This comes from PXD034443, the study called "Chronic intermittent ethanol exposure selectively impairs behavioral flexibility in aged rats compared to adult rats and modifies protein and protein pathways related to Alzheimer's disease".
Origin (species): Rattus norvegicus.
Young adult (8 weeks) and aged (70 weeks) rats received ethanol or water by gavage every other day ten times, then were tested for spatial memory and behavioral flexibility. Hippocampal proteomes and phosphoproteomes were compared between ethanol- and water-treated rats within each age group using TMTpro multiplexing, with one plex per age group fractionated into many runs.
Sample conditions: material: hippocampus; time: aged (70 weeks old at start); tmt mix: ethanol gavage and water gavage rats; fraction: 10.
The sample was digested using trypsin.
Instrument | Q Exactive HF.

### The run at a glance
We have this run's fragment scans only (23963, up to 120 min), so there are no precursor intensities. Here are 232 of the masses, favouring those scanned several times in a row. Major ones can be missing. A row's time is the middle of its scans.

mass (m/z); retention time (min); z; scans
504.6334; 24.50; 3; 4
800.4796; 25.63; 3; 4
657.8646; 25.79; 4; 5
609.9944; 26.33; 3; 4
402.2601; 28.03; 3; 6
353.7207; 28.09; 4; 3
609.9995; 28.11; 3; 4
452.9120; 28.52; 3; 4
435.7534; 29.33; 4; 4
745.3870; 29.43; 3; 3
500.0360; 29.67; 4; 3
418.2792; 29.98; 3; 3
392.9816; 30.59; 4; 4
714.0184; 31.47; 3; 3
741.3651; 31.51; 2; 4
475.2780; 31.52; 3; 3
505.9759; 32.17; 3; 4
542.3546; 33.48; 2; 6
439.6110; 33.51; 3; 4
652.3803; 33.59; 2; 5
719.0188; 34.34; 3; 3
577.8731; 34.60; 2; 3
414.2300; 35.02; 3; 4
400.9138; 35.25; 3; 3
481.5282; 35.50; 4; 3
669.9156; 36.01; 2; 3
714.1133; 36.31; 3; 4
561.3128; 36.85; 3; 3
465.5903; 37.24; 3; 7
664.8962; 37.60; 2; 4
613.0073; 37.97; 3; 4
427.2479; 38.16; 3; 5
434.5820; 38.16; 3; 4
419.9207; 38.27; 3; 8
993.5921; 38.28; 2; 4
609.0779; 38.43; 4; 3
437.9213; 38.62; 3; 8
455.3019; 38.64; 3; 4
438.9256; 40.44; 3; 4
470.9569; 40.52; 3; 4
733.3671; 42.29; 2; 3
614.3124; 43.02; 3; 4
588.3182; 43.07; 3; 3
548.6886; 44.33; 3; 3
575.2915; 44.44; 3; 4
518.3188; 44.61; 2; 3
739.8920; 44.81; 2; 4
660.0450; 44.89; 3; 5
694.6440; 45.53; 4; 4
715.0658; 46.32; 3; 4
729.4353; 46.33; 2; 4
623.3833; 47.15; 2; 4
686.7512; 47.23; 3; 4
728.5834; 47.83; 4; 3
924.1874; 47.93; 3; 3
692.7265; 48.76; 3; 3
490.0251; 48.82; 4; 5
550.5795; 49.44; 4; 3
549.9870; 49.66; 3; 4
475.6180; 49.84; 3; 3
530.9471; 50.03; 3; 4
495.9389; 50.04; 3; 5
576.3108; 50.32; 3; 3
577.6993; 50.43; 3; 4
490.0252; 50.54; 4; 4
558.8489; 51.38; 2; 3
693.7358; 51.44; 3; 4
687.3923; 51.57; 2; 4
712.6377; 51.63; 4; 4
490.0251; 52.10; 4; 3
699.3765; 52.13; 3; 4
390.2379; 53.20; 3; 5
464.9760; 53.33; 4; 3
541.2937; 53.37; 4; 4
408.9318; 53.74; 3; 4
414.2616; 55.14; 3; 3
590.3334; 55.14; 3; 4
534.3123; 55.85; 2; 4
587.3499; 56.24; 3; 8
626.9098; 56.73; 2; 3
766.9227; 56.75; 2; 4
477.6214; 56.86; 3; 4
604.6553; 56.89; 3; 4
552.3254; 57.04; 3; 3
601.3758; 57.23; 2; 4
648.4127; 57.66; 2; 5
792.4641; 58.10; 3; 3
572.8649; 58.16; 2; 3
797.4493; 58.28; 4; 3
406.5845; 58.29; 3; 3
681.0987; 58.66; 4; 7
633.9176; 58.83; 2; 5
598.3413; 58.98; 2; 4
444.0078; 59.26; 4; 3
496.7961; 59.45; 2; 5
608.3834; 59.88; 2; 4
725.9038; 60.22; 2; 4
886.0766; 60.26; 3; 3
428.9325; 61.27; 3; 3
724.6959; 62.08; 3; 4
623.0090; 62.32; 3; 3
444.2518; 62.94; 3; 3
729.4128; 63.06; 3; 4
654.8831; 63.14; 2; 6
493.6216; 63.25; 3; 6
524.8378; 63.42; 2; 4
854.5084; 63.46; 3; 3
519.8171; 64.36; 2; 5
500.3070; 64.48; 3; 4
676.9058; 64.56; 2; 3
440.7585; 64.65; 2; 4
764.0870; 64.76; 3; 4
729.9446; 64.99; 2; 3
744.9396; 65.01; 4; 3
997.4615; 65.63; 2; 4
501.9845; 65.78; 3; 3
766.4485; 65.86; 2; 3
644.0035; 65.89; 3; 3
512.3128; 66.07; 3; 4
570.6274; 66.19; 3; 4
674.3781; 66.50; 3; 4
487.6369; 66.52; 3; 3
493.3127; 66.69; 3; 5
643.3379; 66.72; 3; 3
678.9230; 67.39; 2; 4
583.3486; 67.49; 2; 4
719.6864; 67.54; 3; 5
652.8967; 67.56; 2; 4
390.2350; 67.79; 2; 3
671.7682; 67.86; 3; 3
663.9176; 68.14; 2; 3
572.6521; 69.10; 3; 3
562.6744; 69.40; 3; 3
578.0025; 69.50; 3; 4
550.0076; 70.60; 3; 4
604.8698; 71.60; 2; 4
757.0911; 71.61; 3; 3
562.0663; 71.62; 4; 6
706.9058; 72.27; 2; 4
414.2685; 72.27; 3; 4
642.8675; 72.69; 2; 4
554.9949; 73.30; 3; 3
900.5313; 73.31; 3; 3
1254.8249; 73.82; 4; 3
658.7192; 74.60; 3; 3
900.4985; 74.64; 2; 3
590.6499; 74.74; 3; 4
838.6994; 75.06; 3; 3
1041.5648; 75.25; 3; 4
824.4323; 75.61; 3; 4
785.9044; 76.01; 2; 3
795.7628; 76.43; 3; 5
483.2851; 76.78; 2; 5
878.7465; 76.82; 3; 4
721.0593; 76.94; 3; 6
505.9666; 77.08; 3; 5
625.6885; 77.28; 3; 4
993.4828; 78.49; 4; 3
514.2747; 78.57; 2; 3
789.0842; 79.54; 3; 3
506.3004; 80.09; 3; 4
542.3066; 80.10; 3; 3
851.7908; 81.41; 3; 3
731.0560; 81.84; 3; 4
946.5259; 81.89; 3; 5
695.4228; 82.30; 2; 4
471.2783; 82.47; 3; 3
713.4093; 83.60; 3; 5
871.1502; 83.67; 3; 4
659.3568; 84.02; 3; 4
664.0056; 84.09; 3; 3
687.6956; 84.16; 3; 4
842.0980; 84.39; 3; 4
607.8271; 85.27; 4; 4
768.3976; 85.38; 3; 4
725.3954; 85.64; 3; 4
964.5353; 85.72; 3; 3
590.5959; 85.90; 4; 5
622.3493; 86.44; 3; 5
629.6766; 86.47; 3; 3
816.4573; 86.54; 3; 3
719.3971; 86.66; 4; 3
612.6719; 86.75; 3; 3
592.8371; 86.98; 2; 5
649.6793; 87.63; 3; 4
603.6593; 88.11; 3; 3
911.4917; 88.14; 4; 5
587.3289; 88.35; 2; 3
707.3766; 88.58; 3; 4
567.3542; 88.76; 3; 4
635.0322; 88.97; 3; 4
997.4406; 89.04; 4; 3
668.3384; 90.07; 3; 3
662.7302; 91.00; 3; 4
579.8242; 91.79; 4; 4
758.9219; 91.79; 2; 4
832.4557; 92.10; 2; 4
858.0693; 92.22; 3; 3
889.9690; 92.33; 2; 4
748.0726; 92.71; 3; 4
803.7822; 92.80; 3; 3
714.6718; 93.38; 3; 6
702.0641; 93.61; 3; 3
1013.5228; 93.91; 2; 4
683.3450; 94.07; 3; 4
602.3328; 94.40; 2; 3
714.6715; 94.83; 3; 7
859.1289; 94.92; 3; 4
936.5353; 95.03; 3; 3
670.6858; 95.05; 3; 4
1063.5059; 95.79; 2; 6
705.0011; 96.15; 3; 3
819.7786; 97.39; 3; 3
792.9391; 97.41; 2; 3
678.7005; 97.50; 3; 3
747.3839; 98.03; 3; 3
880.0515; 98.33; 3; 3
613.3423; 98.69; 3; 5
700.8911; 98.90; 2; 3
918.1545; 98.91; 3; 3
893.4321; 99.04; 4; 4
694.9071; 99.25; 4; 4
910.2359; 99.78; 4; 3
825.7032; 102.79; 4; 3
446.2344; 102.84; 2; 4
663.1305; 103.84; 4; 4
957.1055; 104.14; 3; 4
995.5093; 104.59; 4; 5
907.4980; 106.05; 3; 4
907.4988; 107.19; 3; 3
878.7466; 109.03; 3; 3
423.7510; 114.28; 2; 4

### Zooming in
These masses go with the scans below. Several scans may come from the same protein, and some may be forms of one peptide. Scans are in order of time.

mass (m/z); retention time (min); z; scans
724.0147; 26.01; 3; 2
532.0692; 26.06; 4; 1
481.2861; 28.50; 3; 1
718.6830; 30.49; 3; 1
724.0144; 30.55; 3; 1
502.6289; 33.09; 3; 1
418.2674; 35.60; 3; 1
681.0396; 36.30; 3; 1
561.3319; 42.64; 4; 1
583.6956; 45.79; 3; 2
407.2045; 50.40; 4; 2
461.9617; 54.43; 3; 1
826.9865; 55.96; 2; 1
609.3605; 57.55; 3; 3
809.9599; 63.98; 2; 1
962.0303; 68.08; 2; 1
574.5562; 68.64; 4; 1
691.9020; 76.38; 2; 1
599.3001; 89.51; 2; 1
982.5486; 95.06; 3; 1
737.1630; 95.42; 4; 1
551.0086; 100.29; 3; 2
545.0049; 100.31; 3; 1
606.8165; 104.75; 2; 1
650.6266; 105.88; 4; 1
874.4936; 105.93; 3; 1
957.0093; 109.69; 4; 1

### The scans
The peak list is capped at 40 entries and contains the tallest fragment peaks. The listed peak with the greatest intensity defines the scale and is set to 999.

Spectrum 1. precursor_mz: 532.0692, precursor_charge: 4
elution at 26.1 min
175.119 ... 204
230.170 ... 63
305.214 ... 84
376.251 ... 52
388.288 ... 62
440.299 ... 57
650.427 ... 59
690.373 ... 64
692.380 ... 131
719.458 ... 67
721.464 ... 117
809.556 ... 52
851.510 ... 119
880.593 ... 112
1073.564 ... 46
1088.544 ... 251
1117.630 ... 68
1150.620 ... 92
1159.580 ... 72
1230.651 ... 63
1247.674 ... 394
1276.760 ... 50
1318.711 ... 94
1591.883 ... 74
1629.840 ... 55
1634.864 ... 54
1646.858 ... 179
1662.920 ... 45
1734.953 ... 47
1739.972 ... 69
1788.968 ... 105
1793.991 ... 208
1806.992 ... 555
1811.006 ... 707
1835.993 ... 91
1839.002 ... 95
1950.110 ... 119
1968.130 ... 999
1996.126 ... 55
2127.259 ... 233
Suggested sequence: (+304.21)-AK(+304.21)APPSDK(+304.21)QDR
Estimated probability: 90%
Protein: Heat shock 70 kDa protein 4L (Hspa4l, F7F2F3)
Peak labels: y1 175.119; cleaved tag 305.214; b1 376.251; b3^2+ 440.299

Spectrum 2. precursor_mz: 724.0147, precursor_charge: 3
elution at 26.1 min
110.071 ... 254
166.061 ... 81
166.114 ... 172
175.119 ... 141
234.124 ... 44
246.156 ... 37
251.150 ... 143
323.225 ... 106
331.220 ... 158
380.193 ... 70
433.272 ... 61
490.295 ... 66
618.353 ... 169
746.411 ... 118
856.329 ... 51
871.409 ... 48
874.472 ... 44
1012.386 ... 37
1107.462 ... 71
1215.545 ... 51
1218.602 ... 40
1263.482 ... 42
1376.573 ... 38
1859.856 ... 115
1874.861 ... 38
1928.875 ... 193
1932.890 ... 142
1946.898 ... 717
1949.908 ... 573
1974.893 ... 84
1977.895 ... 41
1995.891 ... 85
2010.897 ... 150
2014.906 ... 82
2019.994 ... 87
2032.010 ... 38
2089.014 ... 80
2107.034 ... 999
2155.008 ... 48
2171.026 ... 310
Suggested sequence: (+304.21)-GAGQQQSQEMM(+15.99)EVDRR
Estimated probability: 50%
Alternatives: (+304.21)-GAGQQQSQEM(+15.99)MEVDRR (prob. 45%)
The peaks do not settle the modification site.
Protein: Protein phosphatase 1 regulatory subunit 7 (Ppp1r7, Q5HZV9)
Peak labels, taking the likeliest candidate: y2^2+ 166.114; y1 175.119; y2 331.220; b2 433.272; b3 490.295; b4 618.353; b5 746.411; b6 874.472; b9 1218.602; b15-H2O 1977.895

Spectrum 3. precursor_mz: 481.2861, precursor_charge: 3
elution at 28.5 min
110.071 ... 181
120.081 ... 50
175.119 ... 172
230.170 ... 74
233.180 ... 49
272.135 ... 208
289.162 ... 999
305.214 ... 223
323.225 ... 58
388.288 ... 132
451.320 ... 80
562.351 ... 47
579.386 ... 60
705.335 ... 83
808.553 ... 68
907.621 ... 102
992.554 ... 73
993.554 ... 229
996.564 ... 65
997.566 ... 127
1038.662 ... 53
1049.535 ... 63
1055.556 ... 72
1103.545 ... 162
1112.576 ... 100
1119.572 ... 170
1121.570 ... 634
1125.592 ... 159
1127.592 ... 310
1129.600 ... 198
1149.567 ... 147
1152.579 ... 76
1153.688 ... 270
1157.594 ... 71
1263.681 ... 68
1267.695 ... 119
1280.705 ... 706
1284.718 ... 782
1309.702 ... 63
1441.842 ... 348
Suggested sequence: (+304.21)-K(+304.21)AVMDNR
Estimated probability: 99%
Protein: Deubiquitinating protein VCPIP1 (Vcpip1, Q8CF97)
Peak labels: y1 175.119; y2-NH3 272.135; y2 289.162; cleaved tag 305.214; y6 705.335; b2 808.553; b3 907.621; b4 1038.662; b5 1153.688; precursor 1441.842

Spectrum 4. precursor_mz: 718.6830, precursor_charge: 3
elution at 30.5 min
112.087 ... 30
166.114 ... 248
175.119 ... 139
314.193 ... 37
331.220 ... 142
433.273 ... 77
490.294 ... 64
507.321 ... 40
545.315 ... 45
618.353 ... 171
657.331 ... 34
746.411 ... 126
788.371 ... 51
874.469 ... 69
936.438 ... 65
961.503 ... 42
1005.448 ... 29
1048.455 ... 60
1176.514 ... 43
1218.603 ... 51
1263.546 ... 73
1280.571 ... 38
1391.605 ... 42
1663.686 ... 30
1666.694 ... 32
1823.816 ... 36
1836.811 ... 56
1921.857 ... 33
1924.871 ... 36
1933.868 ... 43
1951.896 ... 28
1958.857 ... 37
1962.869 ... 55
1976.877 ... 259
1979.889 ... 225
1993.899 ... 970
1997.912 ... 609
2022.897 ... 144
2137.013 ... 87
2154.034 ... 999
Suggested sequence: (+304.21)-GAGQQQSQEMMEVDRR
Estimated probability: 99%
Protein: Protein phosphatase 1 regulatory subunit 7 (Ppp1r7, Q5HZV9)
Peak labels: immonium R-NH3 112.087; y2^2+ 166.114; y1 175.119; y2-NH3 314.193; y2 331.220; b2 433.273; b3 490.294; y4 545.315; b4 618.353; y5-NH3 657.331; b5 746.411; y6-NH3 788.371; b6 874.469; y7 936.438; b7 961.503; y8-NH3 1048.455; y9-NH3 1176.514; b9 1218.603; y10-NH3 1263.546; y10 1280.571; y11-NH3 1391.605; b14 1823.816; precursor 2154.034

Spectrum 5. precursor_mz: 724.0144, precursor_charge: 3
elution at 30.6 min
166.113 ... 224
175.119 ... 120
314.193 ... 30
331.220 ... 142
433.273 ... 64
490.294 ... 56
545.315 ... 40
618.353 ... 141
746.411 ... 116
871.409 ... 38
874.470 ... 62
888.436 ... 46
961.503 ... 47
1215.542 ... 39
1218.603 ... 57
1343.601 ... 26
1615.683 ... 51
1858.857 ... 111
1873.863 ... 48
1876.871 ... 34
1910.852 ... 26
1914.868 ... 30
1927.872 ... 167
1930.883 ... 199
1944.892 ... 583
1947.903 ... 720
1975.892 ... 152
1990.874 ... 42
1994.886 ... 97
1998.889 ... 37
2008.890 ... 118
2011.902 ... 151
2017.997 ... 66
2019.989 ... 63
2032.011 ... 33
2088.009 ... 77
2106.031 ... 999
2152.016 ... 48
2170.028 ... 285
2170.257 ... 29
Relative to scan 4, the neutral mass is about 15.99 Da heavier. Shared peaks include scan 4's b5, b6, b7, b9, y1, y2, y2^2+ and y4.
Suggested sequence: (+304.21)-GAGQQQSQEMM(+15.99)EVDRR
Estimated probability: 50%
Alternatives: (+304.21)-GAGQQQSQEM(+15.99)MEVDRR (prob. 45%)
The peaks do not settle the modification site.
Protein: Protein phosphatase 1 regulatory subunit 7 (Ppp1r7, Q5HZV9)
Peak labels, taking the likeliest candidate: y2^2+ 166.113; y1 175.119; y2-NH3 314.193; y2 331.220; b2 433.273; b3 490.294; y4 545.315; b4 618.353; b5 746.411; b6 874.470; y7-CH4SO 888.436; b7 961.503; b9 1218.603; precursor 2170.028

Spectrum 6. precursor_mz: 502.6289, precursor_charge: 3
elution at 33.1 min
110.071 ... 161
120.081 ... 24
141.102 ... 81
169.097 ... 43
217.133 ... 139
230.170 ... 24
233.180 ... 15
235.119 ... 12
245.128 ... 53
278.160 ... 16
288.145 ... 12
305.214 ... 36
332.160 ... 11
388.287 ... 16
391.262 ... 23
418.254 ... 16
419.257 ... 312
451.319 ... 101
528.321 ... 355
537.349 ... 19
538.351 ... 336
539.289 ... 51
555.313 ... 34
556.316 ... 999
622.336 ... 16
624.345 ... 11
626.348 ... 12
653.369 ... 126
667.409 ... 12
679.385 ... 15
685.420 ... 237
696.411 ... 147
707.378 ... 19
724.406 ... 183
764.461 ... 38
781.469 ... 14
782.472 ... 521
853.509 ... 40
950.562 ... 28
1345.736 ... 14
Suggested sequence: (+304.21)-NHPAPFSK(+304.21)
Estimated probability: 99%
Protein: Heat shock 70 kDa protein 4L (Hspa4l, F7F2F3)
Peak labels: immonium H 110.071; immonium F 120.081; int(PA-CO) 141.102; int(PA) 169.097; int(PF-CO) 217.133; int(HP) 235.119; int(PF) 245.128; cleaved tag 305.214; int(PFS) 332.160; a1 391.262; y5-H2O^2+ 418.254; b1 419.257; y1 451.319; a2 528.321; y2 538.351; b2-NH3 539.289; b2 556.316; b3 653.369; y3-H2O 667.409; y3 685.420; a4 696.411; b4-NH3 707.378; b4 724.406; y4-H2O 764.461; y4 782.472; y5 853.509; y6 950.562

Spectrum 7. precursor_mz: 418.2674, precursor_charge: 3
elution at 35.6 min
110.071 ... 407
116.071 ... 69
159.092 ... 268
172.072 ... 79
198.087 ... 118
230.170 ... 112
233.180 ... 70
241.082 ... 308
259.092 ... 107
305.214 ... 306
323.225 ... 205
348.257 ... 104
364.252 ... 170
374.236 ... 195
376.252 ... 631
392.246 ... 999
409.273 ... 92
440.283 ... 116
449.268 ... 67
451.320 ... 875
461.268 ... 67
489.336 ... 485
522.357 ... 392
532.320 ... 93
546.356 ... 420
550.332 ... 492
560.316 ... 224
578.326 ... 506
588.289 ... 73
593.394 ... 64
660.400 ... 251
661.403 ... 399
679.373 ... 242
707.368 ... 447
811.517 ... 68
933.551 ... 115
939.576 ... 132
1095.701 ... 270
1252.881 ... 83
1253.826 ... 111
Suggested sequence: (+304.21)-AIGNAAK(+304.21)
Estimated probability: 99%
Protein: Heat shock 70 kDa protein 4L (Hspa4l, F7F2F3)
Peak labels: cleaved tag 305.214; a1 348.257; b1 376.252; y1 451.320; b2 489.336; y2 522.357; b3 546.356; y3 593.394; b4 660.400

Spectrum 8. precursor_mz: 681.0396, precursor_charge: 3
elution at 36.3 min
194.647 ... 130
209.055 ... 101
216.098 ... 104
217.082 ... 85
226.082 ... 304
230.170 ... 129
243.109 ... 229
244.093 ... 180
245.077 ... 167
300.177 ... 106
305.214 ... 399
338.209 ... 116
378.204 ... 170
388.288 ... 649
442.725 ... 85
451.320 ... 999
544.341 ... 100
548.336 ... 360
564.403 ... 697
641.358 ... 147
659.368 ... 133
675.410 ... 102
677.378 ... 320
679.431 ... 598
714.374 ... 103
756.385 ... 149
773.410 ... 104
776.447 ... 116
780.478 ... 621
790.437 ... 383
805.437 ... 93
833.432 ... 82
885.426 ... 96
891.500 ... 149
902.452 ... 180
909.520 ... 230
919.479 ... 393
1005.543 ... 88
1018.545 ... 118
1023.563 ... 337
Suggested sequence: NQK(+304.21)DEVNETDLK(+304.21)
Estimated probability: 99%
Protein: Amino acid transporter heavy chain SLC3A2 (Slc3a2, Q794F9)
Peak labels: int(NE-CO) 216.098; int(TD) 217.082; b2-NH3 226.082; b2 243.109; int(NE) 244.093; int(DE) 245.077; cleaved tag 305.214; b3^2+ 338.209; y1 451.320; int(K(+304.21)D) 548.336; y2 564.403; int(K(+304.21)DE-H2O) 659.368; b3 675.410; int(K(+304.21)DE) 677.378; y3 679.431; b4-NH3 773.410; int(K(+304.21)DEV) 776.447; y4 780.478; b4 790.437; int(QK(+304.21)DE) 805.437; b5-NH3 902.452; y5 909.520; b5 919.479; b6 1018.545; y6 1023.563

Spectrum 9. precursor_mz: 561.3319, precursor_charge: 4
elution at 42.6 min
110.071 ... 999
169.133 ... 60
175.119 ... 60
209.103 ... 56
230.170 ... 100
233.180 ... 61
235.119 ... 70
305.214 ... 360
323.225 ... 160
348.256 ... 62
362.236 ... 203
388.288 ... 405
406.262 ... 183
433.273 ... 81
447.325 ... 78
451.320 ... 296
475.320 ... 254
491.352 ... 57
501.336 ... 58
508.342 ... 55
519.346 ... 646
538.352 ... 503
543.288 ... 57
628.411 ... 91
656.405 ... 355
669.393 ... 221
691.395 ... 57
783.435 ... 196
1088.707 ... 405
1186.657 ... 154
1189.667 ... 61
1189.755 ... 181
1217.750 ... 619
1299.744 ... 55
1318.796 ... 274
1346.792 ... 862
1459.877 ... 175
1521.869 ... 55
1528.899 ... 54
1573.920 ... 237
Suggested sequence: (+304.21)-TLHK(+304.21)EELNMSK(+304.21)
Estimated probability: 99%
Protein: Deubiquitinating protein VCPIP1 (Vcpip1, Q8CF97)
Peak labels: immonium H 110.071; cleaved tag 305.214; b1 406.262; y1 451.320; a2 491.352; b2-H2O 501.336; b2 519.346; y2 538.352; a3 628.411; b3 656.405; y3 669.393; int(K(+304.21)EE) 691.395; y4 783.435; b4 1088.707; a5 1189.755; b5 1217.750; a6 1318.796; b6 1346.792; b7 1459.877; b8 1573.920

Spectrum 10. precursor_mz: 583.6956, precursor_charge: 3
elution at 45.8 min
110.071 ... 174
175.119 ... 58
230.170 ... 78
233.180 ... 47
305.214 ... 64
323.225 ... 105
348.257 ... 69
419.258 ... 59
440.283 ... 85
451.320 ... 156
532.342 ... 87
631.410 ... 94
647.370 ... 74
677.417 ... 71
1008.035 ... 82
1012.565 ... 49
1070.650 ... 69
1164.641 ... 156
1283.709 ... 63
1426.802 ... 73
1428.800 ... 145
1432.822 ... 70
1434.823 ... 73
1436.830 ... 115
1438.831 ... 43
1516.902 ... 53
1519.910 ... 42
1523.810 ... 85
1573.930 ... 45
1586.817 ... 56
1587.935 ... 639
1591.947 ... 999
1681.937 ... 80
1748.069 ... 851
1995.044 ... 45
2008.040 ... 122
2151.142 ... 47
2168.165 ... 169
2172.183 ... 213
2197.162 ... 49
Suggested sequence: (+304.21)-K(+304.21)GFEVEK(+304.21)
Estimated probability: 85%
Alternatives: (+304.21)-K(+304.21)DLFGEK(+304.21) (prob. 5%)
Another sequence also explains some of the peaks.
Protein: Janus kinase and microtubule interacting protein 3 (Jakmip3, D3ZXX4)
Peak labels, taking the likeliest candidate: cleaved tag 305.214; y1 451.320; y6 1012.565; b4 1070.650

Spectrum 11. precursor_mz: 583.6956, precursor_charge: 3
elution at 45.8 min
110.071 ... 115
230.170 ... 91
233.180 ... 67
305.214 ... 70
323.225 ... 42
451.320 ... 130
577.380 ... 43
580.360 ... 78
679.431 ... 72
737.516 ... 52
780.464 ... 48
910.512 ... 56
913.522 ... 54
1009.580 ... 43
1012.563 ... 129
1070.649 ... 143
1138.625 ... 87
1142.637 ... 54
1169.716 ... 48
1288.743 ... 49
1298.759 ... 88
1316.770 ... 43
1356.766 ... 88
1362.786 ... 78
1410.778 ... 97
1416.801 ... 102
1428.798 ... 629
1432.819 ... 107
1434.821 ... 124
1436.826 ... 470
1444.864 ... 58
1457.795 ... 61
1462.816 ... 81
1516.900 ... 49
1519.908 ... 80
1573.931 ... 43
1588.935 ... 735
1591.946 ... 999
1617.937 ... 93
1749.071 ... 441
Same precursor as scan 10 and at about the same time. Shared peaks include that scan's b4, y1 and y6.
Suggested sequence: (+304.21)-K(+304.21)GFEVEK(+304.21)
Estimated probability: 90%
Protein: Janus kinase and microtubule interacting protein 3 (Jakmip3, D3ZXX4)
Peak labels: cleaved tag 305.214; y1 451.320; y2 580.360; y3 679.431; b1 737.516; y6 1012.563; b4 1070.649; b5 1169.716; b6 1298.759; precursor 1749.071

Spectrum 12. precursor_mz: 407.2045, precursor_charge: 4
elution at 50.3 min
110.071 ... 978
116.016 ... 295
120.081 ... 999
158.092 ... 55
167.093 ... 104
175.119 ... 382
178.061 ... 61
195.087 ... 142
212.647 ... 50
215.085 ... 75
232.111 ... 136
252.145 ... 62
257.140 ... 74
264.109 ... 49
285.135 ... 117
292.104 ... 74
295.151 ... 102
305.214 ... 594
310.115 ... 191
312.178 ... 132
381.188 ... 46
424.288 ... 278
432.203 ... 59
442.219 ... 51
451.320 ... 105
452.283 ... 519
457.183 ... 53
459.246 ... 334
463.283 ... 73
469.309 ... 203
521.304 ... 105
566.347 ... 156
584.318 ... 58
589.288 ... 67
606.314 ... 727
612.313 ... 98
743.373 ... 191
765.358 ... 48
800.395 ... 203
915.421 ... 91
Suggested sequence: (+304.21)-FC(+57.02)VDGHFFHR
Estimated probability: 99%
Protein: [F-actin]-monooxygenase MICAL1 (Mical1, D3ZBP4)
Peak labels: immonium H 110.071; immonium F 120.081; y1-NH3 158.092; int(GH-CO) 167.093; y1 175.119; int(GH) 195.087; int(HF-CO) 257.140; int(HF) 285.135; y2-NH3 295.151; cleaved tag 305.214; int(DGH) 310.115; y2 312.178; a1 424.288; int(HFF) 432.203; y3-NH3 442.219; b1 452.283; int(DGHF) 457.183; y3 459.246; a2 584.318; y4-NH3 589.288; y4 606.314; b2 612.313; y5 743.373; y6 800.395; y7 915.421

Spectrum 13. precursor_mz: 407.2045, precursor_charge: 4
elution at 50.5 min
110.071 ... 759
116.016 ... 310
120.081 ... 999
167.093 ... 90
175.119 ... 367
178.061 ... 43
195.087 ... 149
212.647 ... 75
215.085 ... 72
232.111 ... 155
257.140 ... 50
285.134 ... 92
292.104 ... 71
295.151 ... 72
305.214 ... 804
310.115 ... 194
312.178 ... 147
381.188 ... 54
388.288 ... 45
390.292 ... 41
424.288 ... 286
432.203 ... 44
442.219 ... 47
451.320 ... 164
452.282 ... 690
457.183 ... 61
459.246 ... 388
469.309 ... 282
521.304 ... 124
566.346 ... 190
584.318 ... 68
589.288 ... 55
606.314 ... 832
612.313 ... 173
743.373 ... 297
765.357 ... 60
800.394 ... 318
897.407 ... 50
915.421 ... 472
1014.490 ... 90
Same precursor as scan 12 and at about the same time. Recurring here: that scan's b2, y1, y2, y3, y4, y5, y6 and y7.
Suggested sequence: (+304.21)-FC(+57.02)VDGHFFHR
Estimated probability: 99%
Protein: [F-actin]-monooxygenase MICAL1 (Mical1, D3ZBP4)
Peak labels: immonium H 110.071; immonium F 120.081; int(GH-CO) 167.093; y1 175.119; int(GH) 195.087; int(HF-CO) 257.140; int(HF) 285.134; y2-NH3 295.151; cleaved tag 305.214; int(DGH) 310.115; y2 312.178; a1 424.288; int(HFF) 432.203; y3-NH3 442.219; b1 452.282; int(DGHF) 457.183; y3 459.246; a2 584.318; y4-NH3 589.288; y4 606.314; b2 612.313; y5 743.373; y6 800.394; y7-H2O 897.407; y7 915.421; y8 1014.490

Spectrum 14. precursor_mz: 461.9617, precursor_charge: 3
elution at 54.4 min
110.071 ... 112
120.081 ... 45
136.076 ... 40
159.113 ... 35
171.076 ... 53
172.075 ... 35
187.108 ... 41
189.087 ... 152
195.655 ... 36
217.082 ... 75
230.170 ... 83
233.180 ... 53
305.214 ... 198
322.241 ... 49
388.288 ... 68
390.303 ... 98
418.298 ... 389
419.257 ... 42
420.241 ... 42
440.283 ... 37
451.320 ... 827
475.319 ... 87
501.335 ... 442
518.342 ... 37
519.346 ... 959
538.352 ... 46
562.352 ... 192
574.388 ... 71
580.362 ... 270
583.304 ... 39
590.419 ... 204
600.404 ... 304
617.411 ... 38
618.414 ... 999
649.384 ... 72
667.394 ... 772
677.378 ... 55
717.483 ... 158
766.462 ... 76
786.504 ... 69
Suggested sequence: (+304.21)-ITVVSEK(+304.21)
Estimated probability: 99%
Protein: Ribosomal protein L22 like 1 (Rpl22l1, A6IHJ4)
Peak labels: int(VS-CO) 159.113; int(VS) 187.108; int(SE-CO) 189.087; int(SE) 217.082; cleaved tag 305.214; a1 390.303; b1 418.298; y1 451.320; b2-H2O 501.335; b2 519.346; y2-H2O 562.352; y2 580.362; a3 590.419; b3-H2O 600.404; b3 618.414; y3-H2O 649.384; y3 667.394; b4 717.483; y4 766.462; b5-H2O 786.504

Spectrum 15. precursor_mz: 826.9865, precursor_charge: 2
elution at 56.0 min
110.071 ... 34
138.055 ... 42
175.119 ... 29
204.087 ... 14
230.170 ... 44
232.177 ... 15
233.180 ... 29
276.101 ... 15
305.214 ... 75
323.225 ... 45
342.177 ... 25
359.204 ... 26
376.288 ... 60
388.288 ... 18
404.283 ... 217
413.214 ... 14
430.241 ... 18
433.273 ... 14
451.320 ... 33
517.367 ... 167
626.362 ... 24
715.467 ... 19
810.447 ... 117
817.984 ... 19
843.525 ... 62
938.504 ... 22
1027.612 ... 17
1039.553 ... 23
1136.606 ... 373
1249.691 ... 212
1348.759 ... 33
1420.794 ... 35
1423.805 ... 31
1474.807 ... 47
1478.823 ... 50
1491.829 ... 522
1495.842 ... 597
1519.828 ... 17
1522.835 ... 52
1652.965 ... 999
Suggested sequence: (+304.21)-VLPTQPSPVAPSR
Estimated probability: 99%
Protein: ER membrane protein complex subunit 1 (Emc1, A0A8I5ZYA8)
Peak labels: y1 175.119; cleaved tag 305.214; y3-NH3 342.177; y3 359.204; a1 376.288; b1 404.283; y4-NH3 413.214; y4 430.241; b2 517.367; y6 626.362; b4 715.467; y8 810.447; precursor-H2O^2+ 817.984; b5 843.525; y9 938.504; b7 1027.612; y10 1039.553; y11 1136.606; y12 1249.691; precursor 1652.965

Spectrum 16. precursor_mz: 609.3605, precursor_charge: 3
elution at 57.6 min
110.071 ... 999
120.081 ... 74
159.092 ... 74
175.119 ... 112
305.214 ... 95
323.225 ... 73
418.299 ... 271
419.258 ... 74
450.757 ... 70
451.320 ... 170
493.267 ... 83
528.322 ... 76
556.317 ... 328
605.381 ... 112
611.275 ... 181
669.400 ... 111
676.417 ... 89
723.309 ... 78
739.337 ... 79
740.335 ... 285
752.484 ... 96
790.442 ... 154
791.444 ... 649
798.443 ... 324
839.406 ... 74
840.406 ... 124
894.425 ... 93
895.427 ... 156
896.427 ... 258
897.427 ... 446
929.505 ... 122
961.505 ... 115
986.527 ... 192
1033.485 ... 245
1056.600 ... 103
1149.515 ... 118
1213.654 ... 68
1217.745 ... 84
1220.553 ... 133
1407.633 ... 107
Suggested sequence: (+304.21)-NHLEYLSTLK(+304.21)
Estimated probability: 99%
Protein: Amino acid transporter heavy chain SLC3A2 (Slc3a2, Q794F9)
Peak labels: immonium H 110.071; cleaved tag 305.214; b1 419.258; y1 451.320; a2 528.322; b2 556.317; b3 669.400; y4 752.484; b4 798.443; b5 961.505

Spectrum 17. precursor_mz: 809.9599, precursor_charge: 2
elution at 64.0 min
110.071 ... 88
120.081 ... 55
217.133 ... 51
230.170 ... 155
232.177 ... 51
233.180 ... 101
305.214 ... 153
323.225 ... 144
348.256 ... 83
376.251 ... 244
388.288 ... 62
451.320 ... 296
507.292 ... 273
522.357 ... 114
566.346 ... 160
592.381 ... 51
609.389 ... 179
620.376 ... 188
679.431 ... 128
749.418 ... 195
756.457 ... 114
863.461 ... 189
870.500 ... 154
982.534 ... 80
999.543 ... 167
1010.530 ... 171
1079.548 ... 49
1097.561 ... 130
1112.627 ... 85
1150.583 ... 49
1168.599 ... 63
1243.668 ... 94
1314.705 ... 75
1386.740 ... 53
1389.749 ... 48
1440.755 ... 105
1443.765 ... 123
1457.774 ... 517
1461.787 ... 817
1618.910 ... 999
Suggested sequence: (+304.21)-AMIENFSAK(+304.21)
Estimated probability: 99%
Protein: N-terminal amino-acid N(alpha)-acetyltransferase NatA (Txnl4a, A0ABK0LCJ6)
Peak labels: immonium F 120.081; cleaved tag 305.214; a1 348.256; b1 376.251; y1 451.320; b2 507.292; y2 522.357; a3 592.381; y3 609.389; b3 620.376; b4 749.418; y4 756.457; b5 863.461; y5 870.500; a6 982.534; y6 999.543; b6 1010.530; b7-H2O 1079.548; b7 1097.561; y7 1112.627; b8-H2O 1150.583; b8 1168.599; y8 1243.668; precursor 1618.910

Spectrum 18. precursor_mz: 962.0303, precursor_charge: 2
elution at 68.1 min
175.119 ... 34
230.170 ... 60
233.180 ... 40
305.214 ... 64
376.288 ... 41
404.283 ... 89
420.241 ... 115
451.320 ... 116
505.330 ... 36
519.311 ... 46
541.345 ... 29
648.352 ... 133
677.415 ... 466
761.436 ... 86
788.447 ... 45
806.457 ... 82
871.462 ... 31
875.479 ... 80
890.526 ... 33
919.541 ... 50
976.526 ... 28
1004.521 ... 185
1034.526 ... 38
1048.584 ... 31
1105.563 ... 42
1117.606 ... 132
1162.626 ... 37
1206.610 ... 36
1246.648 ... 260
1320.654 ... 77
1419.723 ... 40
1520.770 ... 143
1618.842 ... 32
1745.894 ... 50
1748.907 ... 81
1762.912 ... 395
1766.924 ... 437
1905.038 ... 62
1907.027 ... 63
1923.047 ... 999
Suggested sequence: (+304.21)-DVELNELEPEK(+304.21)
Estimated probability: 99%
Protein: Amino acid transporter heavy chain SLC3A2 (Slc3a2, Q794F9)
Peak labels: cleaved tag 305.214; b1 420.241; y1 451.320; b2 519.311; b3 648.352; y3 677.415; b4 761.436; y4-H2O 788.447; y4 806.457; b5 875.479; y5 919.541; a6 976.526; b6 1004.521; y6 1048.584; b7 1117.606; y7 1162.626; b8 1246.648; precursor 1923.047

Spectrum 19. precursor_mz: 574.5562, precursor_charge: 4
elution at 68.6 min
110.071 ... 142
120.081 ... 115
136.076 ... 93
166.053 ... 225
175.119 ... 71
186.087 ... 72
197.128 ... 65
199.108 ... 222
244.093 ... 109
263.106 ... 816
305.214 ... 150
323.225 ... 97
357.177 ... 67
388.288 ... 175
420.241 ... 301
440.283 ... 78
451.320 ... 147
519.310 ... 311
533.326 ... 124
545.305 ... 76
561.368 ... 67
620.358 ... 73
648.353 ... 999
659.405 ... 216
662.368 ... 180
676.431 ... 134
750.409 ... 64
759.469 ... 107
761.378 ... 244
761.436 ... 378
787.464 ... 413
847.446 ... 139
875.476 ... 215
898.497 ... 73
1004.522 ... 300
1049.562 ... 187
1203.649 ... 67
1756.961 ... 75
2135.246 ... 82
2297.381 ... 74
Against scan 18, the neutral mass is about 372.15 Da heavier. Shared peaks include scan 18's b1, b2, b3, b4, b5 and b6. Shifted by that mass: scan 18's y3 to 1049.562 (y6 here).
Suggested sequence: (+304.21)-DVELNELEPEK(+304.21)QPM(+15.99)
Estimated probability: 99%
Protein: Amino acid transporter heavy chain SLC3A2 (Slc3a2, Q794F9)
Peak labels: y1 166.053; y2-CH4SO 199.108; int(NE) 244.093; y2 263.106; cleaved tag 305.214; int(ELN) 357.177; b1 420.241; b2 519.310; int(K(+304.21)Q) 561.368; a3 620.358; b3 648.353; int(PEK(+304.21)) 659.405; y4-CH4SO 759.469; b4 761.436; int(PEK(+304.21)Q) 787.464; b5 875.476; b6 1004.522; y6 1049.562

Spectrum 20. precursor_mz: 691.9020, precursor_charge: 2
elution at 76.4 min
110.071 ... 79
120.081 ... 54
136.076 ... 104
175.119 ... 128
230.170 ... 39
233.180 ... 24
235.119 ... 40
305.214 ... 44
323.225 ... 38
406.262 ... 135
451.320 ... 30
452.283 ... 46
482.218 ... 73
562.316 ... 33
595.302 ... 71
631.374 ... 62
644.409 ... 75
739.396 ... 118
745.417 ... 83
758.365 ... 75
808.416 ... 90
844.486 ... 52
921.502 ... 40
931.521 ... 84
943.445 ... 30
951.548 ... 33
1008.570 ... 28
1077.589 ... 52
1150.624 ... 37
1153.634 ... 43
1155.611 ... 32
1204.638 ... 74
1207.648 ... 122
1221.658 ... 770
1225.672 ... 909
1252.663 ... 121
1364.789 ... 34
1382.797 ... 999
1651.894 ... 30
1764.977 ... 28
Suggested sequence: (+304.21)-FSAEVLGSLR
Estimated probability: 90%
Protein: NLR family member X1 (Nlrx1, Q5FVQ8)
Peak labels: immonium F 120.081; y1 175.119; cleaved tag 305.214; b1 452.283; y6 644.409; b4 739.396; y8 844.486; y9 931.521; b6 951.548; b7 1008.570; b8-H2O 1077.589; precursor 1382.797

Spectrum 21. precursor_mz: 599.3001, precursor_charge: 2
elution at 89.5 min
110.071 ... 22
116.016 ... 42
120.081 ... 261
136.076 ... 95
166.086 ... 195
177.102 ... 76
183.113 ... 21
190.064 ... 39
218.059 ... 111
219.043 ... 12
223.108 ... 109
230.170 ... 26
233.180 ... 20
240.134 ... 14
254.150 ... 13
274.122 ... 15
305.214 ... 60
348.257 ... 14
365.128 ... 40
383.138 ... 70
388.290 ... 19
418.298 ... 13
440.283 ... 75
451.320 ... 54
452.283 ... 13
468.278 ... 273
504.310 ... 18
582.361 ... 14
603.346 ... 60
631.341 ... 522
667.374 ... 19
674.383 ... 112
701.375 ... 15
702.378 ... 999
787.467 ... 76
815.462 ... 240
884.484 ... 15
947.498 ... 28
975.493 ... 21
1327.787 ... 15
Suggested sequence: (+304.21)-YYALC(+57.02)GF
Estimated probability: 99%
Protein: Solute carrier family 25 member 3 (Slc25a3, P16036)
Peak labels: immonium F 120.081; immonium Y 136.076; y1 166.086; int(C(+57.02)G-CO) 190.064; int(C(+57.02)G) 218.059; y2 223.108; int(LC(+57.02)) 274.122; cleaved tag 305.214; y3-H2O 365.128; y3 383.138; a1 440.283; b1 468.278; a2 603.346; b2 631.341; a3 674.383; b3 702.378; a4 787.467; b4 815.462; a5 947.498; b5 975.493

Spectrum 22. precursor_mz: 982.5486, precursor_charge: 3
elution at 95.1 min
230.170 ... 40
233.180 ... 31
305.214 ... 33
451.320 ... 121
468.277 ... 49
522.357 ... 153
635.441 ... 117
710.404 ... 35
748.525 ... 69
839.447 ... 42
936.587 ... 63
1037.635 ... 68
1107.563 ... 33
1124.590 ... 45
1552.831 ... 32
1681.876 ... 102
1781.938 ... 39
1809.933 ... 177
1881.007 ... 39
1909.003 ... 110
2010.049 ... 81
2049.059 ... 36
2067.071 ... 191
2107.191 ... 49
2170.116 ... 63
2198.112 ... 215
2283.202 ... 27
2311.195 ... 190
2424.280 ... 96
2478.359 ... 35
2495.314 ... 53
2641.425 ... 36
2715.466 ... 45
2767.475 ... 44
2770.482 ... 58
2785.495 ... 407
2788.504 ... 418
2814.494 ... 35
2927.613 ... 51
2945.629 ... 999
Suggested sequence: (+304.21)-YLEEERPFAIEQVTGMLLAK(+304.21)
Estimated probability: 99%
Protein: Heat shock 70 kDa protein 4L (Hspa4l, F7F2F3)
Peak labels: cleaved tag 305.214; y1 451.320; b1 468.277; y2 522.357; y3 635.441; b3 710.404; y4 748.525; b4 839.447; y6 936.587; y7 1037.635; b6-NH3 1107.563; b6 1124.590; b10 1552.831; b11 1681.876; a12 1781.938; b12 1809.933; a13 1881.007; b13 1909.003; b14 2010.049; b15-H2O 2049.059; b15 2067.071; y16 2107.191; a16 2170.116; b16 2198.112; a17 2283.202; b17 2311.195; b18 2424.280; y19 2478.359; b19 2495.314; precursor 2945.629

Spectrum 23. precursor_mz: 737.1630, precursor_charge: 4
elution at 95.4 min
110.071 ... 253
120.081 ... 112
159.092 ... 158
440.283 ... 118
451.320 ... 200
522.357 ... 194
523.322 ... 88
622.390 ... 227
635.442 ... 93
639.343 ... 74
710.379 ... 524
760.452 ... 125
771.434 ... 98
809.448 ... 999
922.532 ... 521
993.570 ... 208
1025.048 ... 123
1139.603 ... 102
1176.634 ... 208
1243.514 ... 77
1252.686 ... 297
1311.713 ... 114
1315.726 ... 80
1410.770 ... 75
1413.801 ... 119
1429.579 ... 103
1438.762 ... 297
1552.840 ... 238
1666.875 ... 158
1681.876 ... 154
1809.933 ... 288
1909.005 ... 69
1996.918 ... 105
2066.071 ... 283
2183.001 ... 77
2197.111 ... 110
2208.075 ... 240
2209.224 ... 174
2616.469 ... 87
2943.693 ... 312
The same neutral mass as scan 22, in a different charge state and at about the same time. Recurring here: scan 22's b10, b11, b12, b13, y1, y2 and y3.
Suggested sequence: (+304.21)-YLEEERPFAIEQVTGMLLAK(+304.21)
Estimated probability: 90%
Protein: Heat shock 70 kDa protein 4L (Hspa4l, F7F2F3)
Peak labels: immonium F 120.081; y5^2+ 440.283; y1 451.320; y2 522.357; y3 635.442; b10 1552.840; b11 1681.876; b12 1809.933; b13 1909.005

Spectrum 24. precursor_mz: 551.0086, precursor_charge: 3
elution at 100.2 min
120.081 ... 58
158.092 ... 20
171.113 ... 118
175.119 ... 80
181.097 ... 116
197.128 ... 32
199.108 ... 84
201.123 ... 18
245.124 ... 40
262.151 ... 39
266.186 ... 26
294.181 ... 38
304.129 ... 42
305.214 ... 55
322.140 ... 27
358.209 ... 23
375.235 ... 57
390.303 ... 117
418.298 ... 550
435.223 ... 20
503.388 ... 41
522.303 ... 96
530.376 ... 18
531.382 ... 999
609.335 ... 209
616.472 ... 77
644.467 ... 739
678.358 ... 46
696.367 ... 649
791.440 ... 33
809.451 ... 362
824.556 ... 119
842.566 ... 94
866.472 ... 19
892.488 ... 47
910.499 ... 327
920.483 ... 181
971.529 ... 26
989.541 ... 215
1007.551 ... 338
Suggested sequence: (+304.21)-ILLPTLSSFISR
Estimated probability: 99%
Protein: Guided entry of tail-anchored proteins factor 1 (Get1, Q6P6S5)
Peak labels: immonium F 120.081; y1-NH3 158.092; int(PT-CO) 171.113; y1 175.119; int(PT-H2O) 181.097; int(PT) 199.108; int(LS) 201.123; y2-NH3 245.124; y2 262.151; int(SSF-H2O) 304.129; cleaved tag 305.214; int(SSF) 322.140; y3-NH3 358.209; y3 375.235; a1 390.303; b1 418.298; int(LSSF) 435.223; a2 503.388; y4 522.303; b2 531.382; y5 609.335; a3 616.472; b3 644.467; y6-H2O 678.358; y6 696.367; y7-H2O 791.440; y7 809.451; b5-H2O 824.556; b5 842.566; y8-H2O 892.488; y8 910.499; y9-H2O 989.541; y9 1007.551

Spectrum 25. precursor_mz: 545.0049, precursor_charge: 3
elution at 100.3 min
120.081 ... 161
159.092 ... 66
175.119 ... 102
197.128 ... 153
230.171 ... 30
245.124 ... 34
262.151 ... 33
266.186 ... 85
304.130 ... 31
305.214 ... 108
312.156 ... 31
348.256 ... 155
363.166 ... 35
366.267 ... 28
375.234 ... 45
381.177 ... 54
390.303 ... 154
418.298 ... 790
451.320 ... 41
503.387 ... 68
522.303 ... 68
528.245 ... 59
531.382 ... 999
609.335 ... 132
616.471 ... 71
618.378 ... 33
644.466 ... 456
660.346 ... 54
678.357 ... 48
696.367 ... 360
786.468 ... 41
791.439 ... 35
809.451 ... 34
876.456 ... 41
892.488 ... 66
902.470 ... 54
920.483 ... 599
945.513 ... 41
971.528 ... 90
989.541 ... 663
Compared with scan 24, the neutral mass is about 18.01 Da lighter. Shared peaks include scan 24's b3, y1, y2, y3, y4, y5, y6 and y7. Moved by the same mass: scan 24's y8 to 892.488, y9 to 989.541.
Suggested sequence: (+304.21)-ILLPT(-18.01)LSSFISR
Estimated probability: 85%
Protein: Guided entry of tail-anchored proteins factor 1 (Get1, Q6P6S5)
Peak labels: immonium F 120.081; y1 175.119; int(T(-18.01)L) 197.128; y2-NH3 245.124; y2 262.151; cleaved tag 305.214; y3 375.234; a1 390.303; b1 418.298; a2 503.387; y4 522.303; b2 531.382; y5 609.335; a3 616.471; b3 644.466; y6-H2O 678.357; y6 696.367; y7-H2O 791.439; y7 809.451; y8 892.488; y9-H2O 971.528; y9 989.541

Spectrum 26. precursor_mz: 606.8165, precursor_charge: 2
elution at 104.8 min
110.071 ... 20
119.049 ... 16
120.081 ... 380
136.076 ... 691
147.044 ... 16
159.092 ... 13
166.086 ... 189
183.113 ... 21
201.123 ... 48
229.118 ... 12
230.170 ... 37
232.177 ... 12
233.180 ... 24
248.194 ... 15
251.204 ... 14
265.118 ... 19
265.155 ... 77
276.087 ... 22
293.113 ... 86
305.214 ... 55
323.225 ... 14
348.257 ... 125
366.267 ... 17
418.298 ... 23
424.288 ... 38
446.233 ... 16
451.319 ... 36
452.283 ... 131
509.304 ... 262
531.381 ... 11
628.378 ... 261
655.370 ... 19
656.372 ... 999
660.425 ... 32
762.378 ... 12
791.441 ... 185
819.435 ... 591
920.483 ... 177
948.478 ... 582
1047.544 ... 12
Suggested sequence: (+304.21)-FGFYEVF
Estimated probability: 98%
Protein: Solute carrier family 25 member 3 (Slc25a3, P16036)
Peak labels: immonium F 120.081; immonium Y 136.076; y1 166.086; int(EV-CO) 201.123; int(EV) 229.118; int(YE-CO) 265.118; y2 265.155; int(YE) 293.113; cleaved tag 305.214; a1 424.288; b1 452.283; b2 509.304; a3 628.378; b3 656.372; a4 791.441; b4 819.435; a5 920.483; b5 948.478; b6 1047.544

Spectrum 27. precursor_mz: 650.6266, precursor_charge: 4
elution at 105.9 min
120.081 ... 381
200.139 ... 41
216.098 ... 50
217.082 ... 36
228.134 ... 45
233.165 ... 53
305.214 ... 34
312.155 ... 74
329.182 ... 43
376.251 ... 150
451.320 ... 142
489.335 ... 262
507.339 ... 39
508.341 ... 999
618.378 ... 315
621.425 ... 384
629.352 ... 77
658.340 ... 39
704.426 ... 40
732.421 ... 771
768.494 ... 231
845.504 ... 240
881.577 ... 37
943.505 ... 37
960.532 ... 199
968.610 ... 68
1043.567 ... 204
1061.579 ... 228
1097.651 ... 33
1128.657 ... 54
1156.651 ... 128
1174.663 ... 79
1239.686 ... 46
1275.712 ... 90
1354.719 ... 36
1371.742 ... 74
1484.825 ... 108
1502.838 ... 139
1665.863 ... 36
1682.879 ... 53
Suggested sequence: (+304.21)-AIENIDTLTNLESLFLGK(+304.21)
Estimated probability: 99%
Protein: Protein phosphatase 1 regulatory subunit 7 (Ppp1r7, Q5HZV9)
Peak labels: immonium F 120.081; int(NI-CO) 200.139; int(TN) 216.098; int(DT) 217.082; int(NI) 228.134; cleaved tag 305.214; int(LTN) 329.182; b1 376.251; y1 451.320; b2 489.335; y2 508.341; b3 618.378; y3 621.425; a4 704.426; b4 732.421; y4 768.494; b5 845.504; y5 881.577; b6-NH3 943.505; b6 960.532; y6 968.610; b7-H2O 1043.567; b7 1061.579; y7 1097.651; b8-H2O 1156.651; b8 1174.663; b9 1275.712; b10-H2O 1371.742; b11-H2O 1484.825; b11 1502.838

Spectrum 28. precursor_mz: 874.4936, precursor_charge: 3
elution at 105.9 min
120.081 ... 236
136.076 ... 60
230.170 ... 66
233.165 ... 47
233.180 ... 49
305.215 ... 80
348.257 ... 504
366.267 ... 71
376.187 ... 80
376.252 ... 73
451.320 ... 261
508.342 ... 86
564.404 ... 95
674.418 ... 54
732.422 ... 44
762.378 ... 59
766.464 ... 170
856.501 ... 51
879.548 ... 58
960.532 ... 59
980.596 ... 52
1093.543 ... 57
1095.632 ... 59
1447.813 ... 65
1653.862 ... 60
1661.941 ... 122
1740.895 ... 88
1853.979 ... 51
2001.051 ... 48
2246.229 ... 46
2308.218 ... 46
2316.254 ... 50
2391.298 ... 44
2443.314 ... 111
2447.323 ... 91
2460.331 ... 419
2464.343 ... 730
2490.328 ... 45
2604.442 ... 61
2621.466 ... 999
Relative to scan 27, this peptide measures about 21.98 Da heavier. Shared peaks include scan 27's b1, b4, b6, y1 and y2.
Suggested sequence: (+304.21)-AIENIDTLTNLESLFLGK(+304.21) with a sodium ion in place of a proton (+21.982 Da); the site is not settled
Estimated probability: 90%
Protein: Protein phosphatase 1 regulatory subunit 7 (Ppp1r7, Q5HZV9)
Peak labels: immonium F 120.081; cleaved tag 305.215; a1 348.257; b1 376.252; y1 451.320; y2 508.342; b4 732.422; b6 960.532; y10 1447.813; b12 1653.862; y12 1661.941; b13 1740.895; b14 1853.979; b15 2001.051; y17 2246.229; precursor 2621.466

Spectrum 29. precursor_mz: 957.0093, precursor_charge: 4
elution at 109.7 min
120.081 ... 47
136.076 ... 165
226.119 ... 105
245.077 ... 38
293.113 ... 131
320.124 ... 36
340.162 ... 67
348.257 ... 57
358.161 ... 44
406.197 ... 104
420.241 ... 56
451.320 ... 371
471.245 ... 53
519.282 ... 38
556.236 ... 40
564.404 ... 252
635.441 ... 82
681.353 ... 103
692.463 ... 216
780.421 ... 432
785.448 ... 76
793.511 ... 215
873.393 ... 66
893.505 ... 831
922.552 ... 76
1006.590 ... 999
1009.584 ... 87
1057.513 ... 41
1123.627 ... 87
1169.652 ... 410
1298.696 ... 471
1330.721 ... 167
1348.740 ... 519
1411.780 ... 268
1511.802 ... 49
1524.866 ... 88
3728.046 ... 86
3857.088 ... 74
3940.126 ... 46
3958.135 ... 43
Suggested sequence: (+304.21)-N(+0.98)NFVLIYELLDEILDFGYPQNSETGALK(+304.21)
Estimated probability: 90%
Alternatives: (+304.21)-NN(+0.98)FVLIYELLDEILDFGYPQNSETGALK(+304.21) (prob. 10%)
The peaks do not settle the modification site.
Protein: AP-2 complex subunit mu (Ap2m1, P84092)
Peak labels, taking the likeliest candidate: immonium F 120.081; immonium Y 136.076; int(PQ) 226.119; int(DE) 245.077; int(YE) 293.113; int(DFG) 320.124; int(PQN) 340.162; int(LDE) 358.161; int(IYE) 406.197; b1 420.241; y1 451.320; int(ELLD) 471.245; int(LIYE) 519.282; int(PQNSE) 556.236; y2 564.404; y3 635.441; b3 681.353; y4 692.463; b4 780.421; y5 793.511; b5 893.505; y6 922.552; b6 1006.590; y7 1009.584; y8 1123.627; b7 1169.652; b8 1298.696; y10-H2O 1330.721; y10 1348.740; b9 1411.780; y11 1511.802; b10 1524.866

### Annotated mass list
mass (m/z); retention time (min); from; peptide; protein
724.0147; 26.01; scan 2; (+304.21)-GAGQQQSQEMM(+15.99)EVDRR (site uncertain); Ppp1r7
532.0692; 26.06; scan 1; (+304.21)-AK(+304.21)APPSDK(+304.21)QDR; Hspa4l
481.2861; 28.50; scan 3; (+304.21)-K(+304.21)AVMDNR; Vcpip1
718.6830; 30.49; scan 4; (+304.21)-GAGQQQSQEMMEVDRR; Ppp1r7
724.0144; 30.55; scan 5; (+304.21)-GAGQQQSQEMM(+15.99)EVDRR (site uncertain); Ppp1r7
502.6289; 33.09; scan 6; (+304.21)-NHPAPFSK(+304.21); Hspa4l
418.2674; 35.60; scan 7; (+304.21)-AIGNAAK(+304.21); Hspa4l
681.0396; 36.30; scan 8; NQK(+304.21)DEVNETDLK(+304.21); Slc3a2
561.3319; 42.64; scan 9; (+304.21)-TLHK(+304.21)EELNMSK(+304.21); Vcpip1
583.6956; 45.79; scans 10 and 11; (+304.21)-K(+304.21)GFEVEK(+304.21); Jakmip3
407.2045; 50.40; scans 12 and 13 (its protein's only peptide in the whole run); (+304.21)-FC(+57.02)VDGHFFHR; Mical1 (rests on one peptide)
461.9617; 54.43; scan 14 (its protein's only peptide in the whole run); (+304.21)-ITVVSEK(+304.21); Rpl22l1 (rests on one peptide)
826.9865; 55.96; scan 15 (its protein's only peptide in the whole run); (+304.21)-VLPTQPSPVAPSR; Emc1 (rests on one peptide)
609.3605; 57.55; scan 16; (+304.21)-NHLEYLSTLK(+304.21); Slc3a2
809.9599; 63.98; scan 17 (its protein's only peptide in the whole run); (+304.21)-AMIENFSAK(+304.21); Txnl4a (rests on one peptide)
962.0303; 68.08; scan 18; (+304.21)-DVELNELEPEK(+304.21); Slc3a2
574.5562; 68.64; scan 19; (+304.21)-DVELNELEPEK(+304.21)QPM(+15.99); Slc3a2
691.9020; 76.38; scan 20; (+304.21)-FSAEVLGSLR; Nlrx1
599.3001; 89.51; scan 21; (+304.21)-YYALC(+57.02)GF; Slc25a3
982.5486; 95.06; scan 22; (+304.21)-YLEEERPFAIEQVTGMLLAK(+304.21); Hspa4l
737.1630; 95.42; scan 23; (+304.21)-YLEEERPFAIEQVTGMLLAK(+304.21); Hspa4l
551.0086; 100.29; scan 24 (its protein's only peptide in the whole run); (+304.21)-ILLPTLSSFISR; Get1 (rests on one peptide)
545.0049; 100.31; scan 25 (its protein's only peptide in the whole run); (+304.21)-ILLPT(-18.01)LSSFISR; Get1 (rests on one peptide)
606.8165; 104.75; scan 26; (+304.21)-FGFYEVF; Slc25a3
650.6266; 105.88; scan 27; (+304.21)-AIENIDTLTNLESLFLGK(+304.21); Ppp1r7
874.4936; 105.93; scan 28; (+304.21)-AIENIDTLTNLESLFLGK(+304.21) plus a sodium ion in place of a proton (+21.982 Da), site not determined; Ppp1r7
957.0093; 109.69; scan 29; (+304.21)-N(+0.98)NFVLIYELLDEILDFGYPQNSETGALK(+304.21) (site uncertain); Ap2m1

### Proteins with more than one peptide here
- Scans 1, 6, 7, 22 and 23: 4 peptides of Heat shock 70 kDa protein 4L (Hspa4l, F7F2F3). These scans cover residues 226-232, 284-303, 602-609 and 736-746 of its 1017 residues.
- Scans 2, 4, 5, 27 and 28: 2 peptides of Protein phosphatase 1 regulatory subunit 7 (Ppp1r7, Q5HZV9). These scans cover residues 6-21 and 200-217 of its 360 residues.
- Scans 3 and 9: 2 peptides of Deubiquitinating protein VCPIP1 (Vcpip1, Q8CF97). These scans cover residues 458-464 and 700-710 of its 1221 residues.
- Scans 8, 16, 18 and 19: 4 peptides of Amino acid transporter heavy chain SLC3A2 (Slc3a2, Q794F9). These scans cover residues 11-24, 139-148 and 160-171 of its 527 residues.
- Scans 21 and 26: 2 peptides of Solute carrier family 25 member 3 (Slc25a3, P16036). These scans cover residues 58-64 and 132-138 of its 356 residues.